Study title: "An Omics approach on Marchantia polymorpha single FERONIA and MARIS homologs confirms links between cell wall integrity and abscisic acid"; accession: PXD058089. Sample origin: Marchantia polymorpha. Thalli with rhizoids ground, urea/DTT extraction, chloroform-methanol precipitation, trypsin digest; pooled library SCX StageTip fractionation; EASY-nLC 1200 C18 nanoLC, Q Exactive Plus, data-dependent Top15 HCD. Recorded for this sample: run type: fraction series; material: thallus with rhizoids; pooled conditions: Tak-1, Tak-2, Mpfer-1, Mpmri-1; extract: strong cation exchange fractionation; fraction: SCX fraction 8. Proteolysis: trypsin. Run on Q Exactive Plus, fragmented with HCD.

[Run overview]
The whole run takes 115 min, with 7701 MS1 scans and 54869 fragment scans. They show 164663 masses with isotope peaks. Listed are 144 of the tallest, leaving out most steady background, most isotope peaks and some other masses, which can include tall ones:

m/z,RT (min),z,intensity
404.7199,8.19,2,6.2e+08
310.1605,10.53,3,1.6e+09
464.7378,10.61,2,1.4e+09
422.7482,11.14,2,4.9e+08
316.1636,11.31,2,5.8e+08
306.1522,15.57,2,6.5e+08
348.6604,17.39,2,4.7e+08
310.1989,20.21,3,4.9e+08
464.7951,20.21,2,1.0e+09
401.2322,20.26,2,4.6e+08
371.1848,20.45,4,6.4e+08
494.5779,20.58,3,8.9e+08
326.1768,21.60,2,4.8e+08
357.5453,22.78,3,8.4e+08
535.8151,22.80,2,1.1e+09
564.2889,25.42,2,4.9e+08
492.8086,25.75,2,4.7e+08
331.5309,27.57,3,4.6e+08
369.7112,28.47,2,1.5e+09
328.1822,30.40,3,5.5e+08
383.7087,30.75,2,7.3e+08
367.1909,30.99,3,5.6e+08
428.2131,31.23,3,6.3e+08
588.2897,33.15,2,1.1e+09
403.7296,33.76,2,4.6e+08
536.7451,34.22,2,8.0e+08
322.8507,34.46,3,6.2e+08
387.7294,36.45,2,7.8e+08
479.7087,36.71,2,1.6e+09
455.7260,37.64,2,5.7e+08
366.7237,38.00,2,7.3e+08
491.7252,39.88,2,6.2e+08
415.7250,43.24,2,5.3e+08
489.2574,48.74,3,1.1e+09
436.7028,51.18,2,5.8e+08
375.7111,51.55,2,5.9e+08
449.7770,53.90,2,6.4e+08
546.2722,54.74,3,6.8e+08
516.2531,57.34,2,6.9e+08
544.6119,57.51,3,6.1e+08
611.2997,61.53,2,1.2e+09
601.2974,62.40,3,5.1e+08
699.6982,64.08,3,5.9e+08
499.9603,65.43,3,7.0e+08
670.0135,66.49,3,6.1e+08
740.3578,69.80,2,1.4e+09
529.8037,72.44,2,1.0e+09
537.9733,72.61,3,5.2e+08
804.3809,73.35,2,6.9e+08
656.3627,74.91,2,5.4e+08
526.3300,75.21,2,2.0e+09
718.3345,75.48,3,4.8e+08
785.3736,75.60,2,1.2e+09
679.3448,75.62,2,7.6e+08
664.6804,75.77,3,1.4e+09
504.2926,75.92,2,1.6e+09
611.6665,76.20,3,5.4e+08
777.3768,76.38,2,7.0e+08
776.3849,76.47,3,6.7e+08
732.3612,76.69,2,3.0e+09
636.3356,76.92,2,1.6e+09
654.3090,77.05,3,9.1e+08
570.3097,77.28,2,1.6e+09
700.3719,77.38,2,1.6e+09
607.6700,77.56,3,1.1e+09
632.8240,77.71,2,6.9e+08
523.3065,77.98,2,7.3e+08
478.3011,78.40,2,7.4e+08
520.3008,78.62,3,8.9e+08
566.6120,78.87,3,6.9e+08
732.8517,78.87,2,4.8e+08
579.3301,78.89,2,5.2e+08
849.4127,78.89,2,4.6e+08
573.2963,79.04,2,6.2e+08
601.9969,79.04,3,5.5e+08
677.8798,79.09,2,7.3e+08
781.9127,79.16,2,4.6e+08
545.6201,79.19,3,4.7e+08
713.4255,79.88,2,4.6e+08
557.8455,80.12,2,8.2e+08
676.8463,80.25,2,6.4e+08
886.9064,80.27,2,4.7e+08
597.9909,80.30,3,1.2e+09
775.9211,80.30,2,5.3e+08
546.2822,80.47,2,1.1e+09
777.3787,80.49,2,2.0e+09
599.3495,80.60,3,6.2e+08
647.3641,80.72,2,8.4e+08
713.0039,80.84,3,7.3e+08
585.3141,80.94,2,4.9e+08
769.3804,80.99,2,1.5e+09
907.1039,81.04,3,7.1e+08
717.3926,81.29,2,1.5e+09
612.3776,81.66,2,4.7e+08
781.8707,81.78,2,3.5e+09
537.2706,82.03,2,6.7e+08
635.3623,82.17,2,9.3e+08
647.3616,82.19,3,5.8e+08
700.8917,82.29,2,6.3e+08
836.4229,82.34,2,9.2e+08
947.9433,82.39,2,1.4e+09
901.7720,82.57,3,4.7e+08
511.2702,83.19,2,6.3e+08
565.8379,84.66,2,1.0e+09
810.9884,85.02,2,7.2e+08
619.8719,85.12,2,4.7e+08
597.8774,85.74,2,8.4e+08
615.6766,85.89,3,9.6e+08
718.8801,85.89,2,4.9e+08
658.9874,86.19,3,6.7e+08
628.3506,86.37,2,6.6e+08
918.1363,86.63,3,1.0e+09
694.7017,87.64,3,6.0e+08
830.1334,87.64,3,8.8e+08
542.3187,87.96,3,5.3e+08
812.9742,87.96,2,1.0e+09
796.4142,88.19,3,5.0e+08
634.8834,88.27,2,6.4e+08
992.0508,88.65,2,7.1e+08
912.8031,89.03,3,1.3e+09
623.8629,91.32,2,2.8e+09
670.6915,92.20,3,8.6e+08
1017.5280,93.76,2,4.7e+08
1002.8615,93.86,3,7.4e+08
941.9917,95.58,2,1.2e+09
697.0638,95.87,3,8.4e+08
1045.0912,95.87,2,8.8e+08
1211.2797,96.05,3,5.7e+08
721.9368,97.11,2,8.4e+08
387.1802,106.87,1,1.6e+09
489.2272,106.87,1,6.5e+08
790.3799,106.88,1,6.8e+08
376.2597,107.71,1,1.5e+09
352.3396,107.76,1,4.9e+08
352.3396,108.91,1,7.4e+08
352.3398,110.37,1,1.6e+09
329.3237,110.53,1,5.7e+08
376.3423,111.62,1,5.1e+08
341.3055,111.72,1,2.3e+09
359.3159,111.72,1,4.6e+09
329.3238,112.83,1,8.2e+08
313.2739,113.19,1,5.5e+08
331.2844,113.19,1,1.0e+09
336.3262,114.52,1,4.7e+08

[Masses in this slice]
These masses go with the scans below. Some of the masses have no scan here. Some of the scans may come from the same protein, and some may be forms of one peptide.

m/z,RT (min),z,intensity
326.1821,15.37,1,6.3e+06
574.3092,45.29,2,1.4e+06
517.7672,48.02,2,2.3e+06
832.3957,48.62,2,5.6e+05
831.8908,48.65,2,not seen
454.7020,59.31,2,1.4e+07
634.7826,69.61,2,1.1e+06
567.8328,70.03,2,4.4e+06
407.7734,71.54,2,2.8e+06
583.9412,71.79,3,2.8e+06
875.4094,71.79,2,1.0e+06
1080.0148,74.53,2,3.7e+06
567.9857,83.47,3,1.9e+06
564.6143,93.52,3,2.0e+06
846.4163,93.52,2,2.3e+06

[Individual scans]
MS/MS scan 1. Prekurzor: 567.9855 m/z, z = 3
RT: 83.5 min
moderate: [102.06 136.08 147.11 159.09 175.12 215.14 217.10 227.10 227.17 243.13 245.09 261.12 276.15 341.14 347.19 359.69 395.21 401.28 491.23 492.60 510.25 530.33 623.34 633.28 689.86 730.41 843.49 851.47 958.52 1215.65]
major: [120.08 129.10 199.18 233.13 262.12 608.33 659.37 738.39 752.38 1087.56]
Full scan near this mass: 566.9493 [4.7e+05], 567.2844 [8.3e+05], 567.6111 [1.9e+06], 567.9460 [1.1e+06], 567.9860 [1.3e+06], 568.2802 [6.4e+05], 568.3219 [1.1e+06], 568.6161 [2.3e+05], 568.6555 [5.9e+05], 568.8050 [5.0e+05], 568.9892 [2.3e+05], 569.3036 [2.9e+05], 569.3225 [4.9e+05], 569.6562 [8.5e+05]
Candidates, best first:
#1 LLPYKEDLAEELLR | confident, 99%
Source protein: SEC7 domain-containing protein (AXG93_2446s1170, A0A176W8N8)
Marked peaks: 102.06 = imm. E, 136.08 = imm. Y, 175.12 = y1, 199.18 = a2, 215.14 = int. EL-CO, 227.17 = b2, 233.13 = int. PY-CO, 243.13 = int. EL, 261.12 = int. PY, 401.28 = y3, 492.60 = y12 3+, 530.33 = y4, 608.33 = y10 2+, 633.28 = int. PYKED, 659.37 = y5, 689.86 = y11 2+, 730.41 = y6, 738.39 = y12 2+, 843.49 = y7, 958.52 = y8, 1087.56 = y9, 1215.65 = y10
Looks chimeric with: FNFPENTVELYAEK, charge 3, m/z 567.61; its peaks: 147.11 = y1, 262.12 = b2, 276.15 = y2, 347.19 = y3, 510.25 = y4, 623.34 = y5, 752.38 = y6

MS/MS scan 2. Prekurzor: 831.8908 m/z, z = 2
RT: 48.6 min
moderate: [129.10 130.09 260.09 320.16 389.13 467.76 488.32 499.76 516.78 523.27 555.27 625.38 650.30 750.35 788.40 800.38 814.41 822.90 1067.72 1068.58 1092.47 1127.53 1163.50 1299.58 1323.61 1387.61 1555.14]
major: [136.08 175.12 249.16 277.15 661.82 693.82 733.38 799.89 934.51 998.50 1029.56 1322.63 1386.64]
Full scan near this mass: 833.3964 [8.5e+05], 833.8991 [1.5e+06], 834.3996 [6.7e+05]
Candidates, best first:
#1 YISGDEPM[Oxidation]EHSLIR | confident, 99%
Source protein: SEC7 domain-containing protein (AXG93_2446s1170, A0A176W8N8)
Marked peaks: 136.08 = imm. Y, 175.12 = y1, 249.16 = a2, 260.09 = int. SGD, 277.15 = b2, 389.13 = int. SGDE, 467.76 = y8-CH4SO 2+, 488.32 = y4, 499.76 = y8 2+, 555.27 = y9-H2O 2+, 625.38 = y5, 650.30 = y11 2+, 661.82 = y12-CH4SO 2+, 693.82 = y12 2+, 750.35 = y13 2+, 799.89 = parent-CH4SO 2+, 822.90 = parent-H2O 2+, 934.51 = y8-CH4SO, 998.50 = y8, 1127.53 = y9, 1299.58 = y11, 1322.63 = y12-CH4SO, 1386.64 = y12

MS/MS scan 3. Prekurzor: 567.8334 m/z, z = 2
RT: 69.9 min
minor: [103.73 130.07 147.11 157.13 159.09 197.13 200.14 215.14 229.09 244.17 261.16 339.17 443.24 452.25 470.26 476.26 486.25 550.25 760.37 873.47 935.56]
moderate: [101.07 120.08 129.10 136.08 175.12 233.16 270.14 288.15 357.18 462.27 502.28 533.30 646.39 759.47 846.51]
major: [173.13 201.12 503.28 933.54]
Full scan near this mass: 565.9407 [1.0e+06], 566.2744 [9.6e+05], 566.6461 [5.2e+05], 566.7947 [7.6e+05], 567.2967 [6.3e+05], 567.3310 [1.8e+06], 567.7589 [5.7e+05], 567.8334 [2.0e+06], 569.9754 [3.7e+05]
Candidates, best first:
#1 TVSSLLASTVR at M+1 | confident, 99%
Source protein: SEC7 domain-containing protein (AXG93_2446s1170, A0A176W8N8)
Marked peaks: 173.13 = a2, 175.12 = y1, 201.12 = b2, 270.14 = b3-H2O, 288.15 = b3, 357.18 = b4-H2O, 462.27 = y4, 470.26 = b5-H2O, 533.30 = y5, 646.39 = y6, 759.47 = y7, 846.51 = y8, 933.54 = y9

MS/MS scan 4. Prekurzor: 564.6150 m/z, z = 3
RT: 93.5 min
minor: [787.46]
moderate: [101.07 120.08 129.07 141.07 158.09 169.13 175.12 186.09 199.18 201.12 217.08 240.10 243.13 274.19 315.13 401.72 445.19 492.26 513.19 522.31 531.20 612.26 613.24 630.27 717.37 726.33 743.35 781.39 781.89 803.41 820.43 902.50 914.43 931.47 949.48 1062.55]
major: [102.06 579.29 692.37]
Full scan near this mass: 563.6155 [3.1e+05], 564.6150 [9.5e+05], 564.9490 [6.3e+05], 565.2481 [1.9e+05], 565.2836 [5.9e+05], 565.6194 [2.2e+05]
Candidates, best first:
#1 NAESEVLEQLSSMVR | confident, 99%
Source protein: shikimate kinase (AXG93_4139s1080, A0A176VS43)
Marked peaks: 101.07 = imm. Q, 102.06 = imm. E, 158.09 = a2, 175.12 = y1, 186.09 = b2, 201.12 = int. LS, 217.08 = int. ES, 243.13 = int. LE, 274.19 = y2, 315.13 = b3, 401.72 = y7-H2O 2+, 445.19 = int. ESEV, 492.26 = y4, 513.19 = b5-H2O, 531.20 = b5, 579.29 = y5, 612.26 = b6-H2O, 613.24 = b6-NH3, 630.27 = b6, 692.37 = y6, 726.33 = b7-NH3, 743.35 = b7, 803.41 = y7-NH3, 820.43 = y7, 931.47 = y8-H2O, 949.48 = y8, 1062.55 = y9

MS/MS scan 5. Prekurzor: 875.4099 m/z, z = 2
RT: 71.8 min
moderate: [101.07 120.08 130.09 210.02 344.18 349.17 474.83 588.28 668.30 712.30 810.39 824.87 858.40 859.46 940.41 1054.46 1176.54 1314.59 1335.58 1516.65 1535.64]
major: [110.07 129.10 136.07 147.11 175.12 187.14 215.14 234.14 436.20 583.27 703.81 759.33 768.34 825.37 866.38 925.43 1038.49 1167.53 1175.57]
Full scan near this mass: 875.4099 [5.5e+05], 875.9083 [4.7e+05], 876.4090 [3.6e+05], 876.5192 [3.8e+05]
Candidates, best first:
#1 TIEAC[Carbamidomethyl]HIDNIFSDSK | confident, 99%
Source protein: SEC7 domain-containing protein (AXG93_2446s1170, A0A176W8N8)
Marked peaks: 110.07 = imm. H, 120.08 = imm. F, 129.10 = y1-H2O, 130.09 = y1-NH3, 147.11 = y1, 187.14 = a2, 215.14 = b2, 234.14 = y2, 344.18 = b3, 349.17 = y3, 436.20 = y4, 583.27 = y5, 588.28 = y10 2+, 668.30 = y11 2+, 703.81 = y12 2+, 712.30 = b6, 759.33 = y13-H2O 2+, 768.34 = y13 2+, 810.39 = y7, 824.87 = y14 2+, 825.37 = b7, 866.38 = parent-H2O 2+, 925.43 = y8, 940.41 = b8, 1038.49 = y9, 1054.46 = b9, 1167.53 = b10, 1175.57 = y10, 1314.59 = b11, 1335.58 = y11, 1516.65 = b13, 1535.64 = y13

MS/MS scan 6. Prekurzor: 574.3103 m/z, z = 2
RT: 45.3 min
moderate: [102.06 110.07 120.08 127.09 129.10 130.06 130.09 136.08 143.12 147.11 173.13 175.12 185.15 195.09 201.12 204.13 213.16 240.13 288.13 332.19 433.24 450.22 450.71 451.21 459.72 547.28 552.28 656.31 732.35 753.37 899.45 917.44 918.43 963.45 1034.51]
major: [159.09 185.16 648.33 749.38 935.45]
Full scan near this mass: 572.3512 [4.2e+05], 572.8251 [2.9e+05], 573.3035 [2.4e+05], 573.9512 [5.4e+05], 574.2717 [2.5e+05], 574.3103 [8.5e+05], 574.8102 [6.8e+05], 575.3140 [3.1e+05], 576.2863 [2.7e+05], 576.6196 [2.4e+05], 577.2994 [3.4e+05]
Candidates, best first:
#1 LVWTTNTQGK | confident, 99%
Source protein: Bulb-type lectin domain-containing protein (AXG93_2277s1050, A0A176W399)
Marked peaks: 129.10 = y1-H2O, 130.09 = y1-NH3, 147.11 = y1, 159.09 = imm. W, 185.16 = a2, 204.13 = y2, 213.16 = b2, 288.13 = int. WT, 332.19 = y3, 433.24 = y4, 459.72 = y8-NH3 2+, 547.28 = y5, 648.33 = y6, 732.35 = y7-NH3, 749.38 = y7, 917.44 = y8-H2O, 918.43 = y8-NH3, 935.45 = y8, 1034.51 = y9

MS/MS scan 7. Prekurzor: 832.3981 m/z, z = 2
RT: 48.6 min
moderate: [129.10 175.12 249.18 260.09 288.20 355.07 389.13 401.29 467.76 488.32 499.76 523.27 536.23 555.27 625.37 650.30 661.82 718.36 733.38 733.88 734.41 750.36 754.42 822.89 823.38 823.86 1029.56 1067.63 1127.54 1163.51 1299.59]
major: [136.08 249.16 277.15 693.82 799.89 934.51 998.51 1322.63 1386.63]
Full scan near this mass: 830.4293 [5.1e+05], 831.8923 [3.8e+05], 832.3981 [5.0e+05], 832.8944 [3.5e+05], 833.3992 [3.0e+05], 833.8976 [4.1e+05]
Candidates, best first:
#1 YISGDEPM[Oxidation]EHSLIR at M+1 | probable, 95%
Source protein: SEC7 domain-containing protein (AXG93_2446s1170, A0A176W8N8)
Marked peaks: 136.08 = imm. Y, 175.12 = y1, 249.16 = a2, 260.09 = int. SGD, 277.15 = b2, 288.20 = y2, 401.29 = y3, 467.76 = y8-CH4SO 2+, 488.32 = y4, 499.76 = y8 2+, 536.23 = b5, 555.27 = y9-H2O 2+, 625.37 = y5, 650.30 = y11 2+, 661.82 = y12-CH4SO 2+, 693.82 = y12 2+, 718.36 = y13-CH4SO 2+, 750.36 = y13 2+, 754.42 = y6, 799.89 = parent-CH4SO 2+, 822.89 = parent-H2O 2+, 823.38 = parent-NH3 2+, 934.51 = y8-CH4SO, 998.51 = y8, 1127.54 = y9, 1299.59 = y11, 1322.63 = y12-CH4SO, 1386.63 = y12

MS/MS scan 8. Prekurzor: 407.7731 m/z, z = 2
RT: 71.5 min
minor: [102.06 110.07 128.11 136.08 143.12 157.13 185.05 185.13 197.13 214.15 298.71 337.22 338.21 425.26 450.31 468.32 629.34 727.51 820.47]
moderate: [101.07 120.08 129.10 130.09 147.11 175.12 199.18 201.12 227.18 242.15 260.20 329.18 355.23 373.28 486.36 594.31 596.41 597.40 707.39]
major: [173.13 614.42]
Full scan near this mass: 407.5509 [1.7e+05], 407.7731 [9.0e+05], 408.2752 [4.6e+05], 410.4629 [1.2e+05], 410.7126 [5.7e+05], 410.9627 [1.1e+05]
Candidates, best first:
#1 SLQLLLK | confident, 99%
Source protein: SEC7 domain-containing protein (AXG93_2446s1170, A0A176W8N8)
Marked peaks: 101.07 = imm. Q, 129.10 = y1-H2O, 130.09 = y1-NH3, 147.11 = y1, 173.13 = a2, 199.18 = int. LL-CO, 201.12 = b2, 214.15 = int. LQ-CO, 227.18 = int. LL, 242.15 = int. LQ, 260.20 = y2, 329.18 = b3, 355.23 = int. LQL, 373.28 = y3, 468.32 = int. LQLL, 486.36 = y4, 597.40 = y5-NH3, 614.42 = y5, 727.51 = y6

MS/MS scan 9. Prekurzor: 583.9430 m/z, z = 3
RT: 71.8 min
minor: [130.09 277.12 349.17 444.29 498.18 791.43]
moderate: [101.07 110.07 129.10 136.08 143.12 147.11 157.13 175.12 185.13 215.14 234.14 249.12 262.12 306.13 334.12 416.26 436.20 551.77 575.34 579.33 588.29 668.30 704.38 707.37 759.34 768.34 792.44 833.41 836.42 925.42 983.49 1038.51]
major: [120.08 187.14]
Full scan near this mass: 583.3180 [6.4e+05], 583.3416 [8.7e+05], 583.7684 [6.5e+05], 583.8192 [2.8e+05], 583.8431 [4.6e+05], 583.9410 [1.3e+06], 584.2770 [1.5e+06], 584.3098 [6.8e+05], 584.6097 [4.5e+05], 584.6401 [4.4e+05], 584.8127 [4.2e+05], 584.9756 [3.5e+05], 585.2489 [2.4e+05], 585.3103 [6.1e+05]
The same neutral mass as scan 5, at another charge and at about the same time. Recurring here: that scan's y2, y3, y4, y8, y9, y10 2+, y11 2+ and y13 2+.
Candidates, best first:
#1 TIEAC[Carbamidomethyl]HIDNIFSDSK | confident, 99%
Source protein: SEC7 domain-containing protein (AXG93_2446s1170, A0A176W8N8)
Marked peaks: 110.07 = imm. H, 120.08 = imm. F, 129.10 = y1-H2O, 130.09 = y1-NH3, 147.11 = y1, 187.14 = a2, 215.14 = b2, 234.14 = y2, 349.17 = y3, 436.20 = y4, 498.18 = int. EAC[Carbamidomethyl]H, 588.29 = y10 2+, 668.30 = y11 2+, 759.34 = y13-H2O 2+, 768.34 = y13 2+, 925.42 = y8, 1038.51 = y9
Looks chimeric with: ALFEQYGAIR, charge 2, m/z 584.31; its peaks: 175.12 = y1, 185.13 = b2, 416.26 = y4, 579.33 = y5, 836.42 = y7, 983.49 = y8

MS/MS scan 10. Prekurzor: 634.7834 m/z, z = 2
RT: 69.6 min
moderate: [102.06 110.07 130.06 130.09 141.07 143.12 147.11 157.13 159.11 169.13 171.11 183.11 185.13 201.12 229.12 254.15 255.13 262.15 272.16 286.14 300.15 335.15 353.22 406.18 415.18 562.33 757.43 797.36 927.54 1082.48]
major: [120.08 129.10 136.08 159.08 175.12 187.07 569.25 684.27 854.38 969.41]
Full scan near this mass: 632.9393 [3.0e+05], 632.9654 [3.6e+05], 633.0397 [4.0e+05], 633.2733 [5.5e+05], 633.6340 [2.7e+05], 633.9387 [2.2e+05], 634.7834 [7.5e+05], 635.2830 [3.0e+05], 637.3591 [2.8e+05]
Candidates, best first:
#1 DALDGLDYAC[Carbamidomethyl]R | confident, 99%
Source protein: Uncharacterized protein (AXG93_2294s1090, A0A176WFB3)
Marked peaks: 136.08 = imm. Y, 143.12 = int. GL-CO, 157.13 = int. AL-CO, 159.08 = a2, 171.11 = int. GL, 175.12 = y1, 185.13 = int. AL, 187.07 = b2, 201.12 = int. LD-CO, 229.12 = int. LD, 286.14 = int. LDG, 300.15 = b3, 335.15 = y2, 406.18 = y3, 415.18 = b4, 569.25 = y4, 684.27 = y5, 797.36 = y6, 854.38 = y7, 969.41 = y8, 1082.48 = y9

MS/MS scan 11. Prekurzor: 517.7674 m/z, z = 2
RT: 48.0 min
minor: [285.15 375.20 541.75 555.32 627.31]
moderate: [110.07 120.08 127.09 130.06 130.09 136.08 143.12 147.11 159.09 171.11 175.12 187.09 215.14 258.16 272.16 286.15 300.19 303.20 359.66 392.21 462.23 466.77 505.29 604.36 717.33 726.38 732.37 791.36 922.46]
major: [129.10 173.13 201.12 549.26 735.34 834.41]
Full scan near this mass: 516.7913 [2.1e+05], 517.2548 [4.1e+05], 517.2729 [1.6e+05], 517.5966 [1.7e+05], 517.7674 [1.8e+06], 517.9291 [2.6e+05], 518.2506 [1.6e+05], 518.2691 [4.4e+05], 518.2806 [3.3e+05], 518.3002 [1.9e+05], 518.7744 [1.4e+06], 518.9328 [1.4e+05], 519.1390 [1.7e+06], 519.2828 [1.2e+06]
Candidates, best first:
#1 SIVWSSAER | confident, 99%
Source protein: Bulb-type lectin domain-containing protein (AXG93_2277s1050, A0A176W399)
Marked peaks: 159.09 = imm. W, 173.13 = a2, 175.12 = y1, 201.12 = b2, 258.16 = int. VW-CO, 286.15 = int. VW, 300.19 = b3, 359.66 = y6-NH3 2+, 375.20 = y3, 462.23 = y4, 549.26 = y5, 717.33 = y6-H2O, 735.34 = y6, 834.41 = y7

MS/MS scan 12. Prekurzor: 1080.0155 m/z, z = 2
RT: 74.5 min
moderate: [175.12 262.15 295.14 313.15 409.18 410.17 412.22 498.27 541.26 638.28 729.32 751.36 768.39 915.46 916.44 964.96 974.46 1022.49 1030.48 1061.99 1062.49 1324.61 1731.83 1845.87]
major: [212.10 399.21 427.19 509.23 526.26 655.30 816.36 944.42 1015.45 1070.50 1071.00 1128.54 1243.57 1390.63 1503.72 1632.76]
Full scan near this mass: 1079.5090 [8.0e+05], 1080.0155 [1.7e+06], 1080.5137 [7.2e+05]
Candidates, best first: unidentified

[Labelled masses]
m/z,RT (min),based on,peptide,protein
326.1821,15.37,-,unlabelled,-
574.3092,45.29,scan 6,LVWTTNTQGK,Bulb-type lectin domain-containing protein (A0A176W399)
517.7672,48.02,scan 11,SIVWSSAER,Bulb-type lectin domain-containing protein (A0A176W399)
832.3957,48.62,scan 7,YISGDEPM[Oxidation]EHSLIR at M+1,SEC7 domain-containing protein (A0A176W8N8)
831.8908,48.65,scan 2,YISGDEPM[Oxidation]EHSLIR,SEC7 domain-containing protein (A0A176W8N8)
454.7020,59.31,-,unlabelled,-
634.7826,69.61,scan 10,DALDGLDYAC[Carbamidomethyl]R,Uncharacterized protein (A0A176WFB3)
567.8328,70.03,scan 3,TVSSLLASTVR at M+1,SEC7 domain-containing protein (A0A176W8N8)
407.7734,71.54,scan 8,SLQLLLK,SEC7 domain-containing protein (A0A176W8N8)
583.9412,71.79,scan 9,TIEAC[Carbamidomethyl]HIDNIFSDSK,SEC7 domain-containing protein (A0A176W8N8)
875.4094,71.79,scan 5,TIEAC[Carbamidomethyl]HIDNIFSDSK,SEC7 domain-containing protein (A0A176W8N8)
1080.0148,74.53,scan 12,unlabelled,-
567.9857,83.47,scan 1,LLPYKEDLAEELLR,SEC7 domain-containing protein (A0A176W8N8)
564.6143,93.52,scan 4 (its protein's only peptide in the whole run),NAESEVLEQLSSMVR,shikimate kinase (A0A176VS43) (rests on one peptide)
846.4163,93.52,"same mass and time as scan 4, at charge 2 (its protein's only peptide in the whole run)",NAESEVLEQLSSMVR,shikimate kinase (A0A176VS43) (rests on one peptide)

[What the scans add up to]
- Scans 1, 2, 3, 5, 7, 8 and 9: 5 peptides of SEC7 domain-containing protein (AXG93_2446s1170, A0A176W8N8). These scans cover residues 59-72, 1029-1043, 1134-1154 and 1190-1200 of its 1523 residues.
- Scans 6 and 11: 2 peptides of Bulb-type lectin domain-containing protein (AXG93_2277s1050, A0A176W399). These scans cover residues 313-322 and 343-351 of its 355 residues.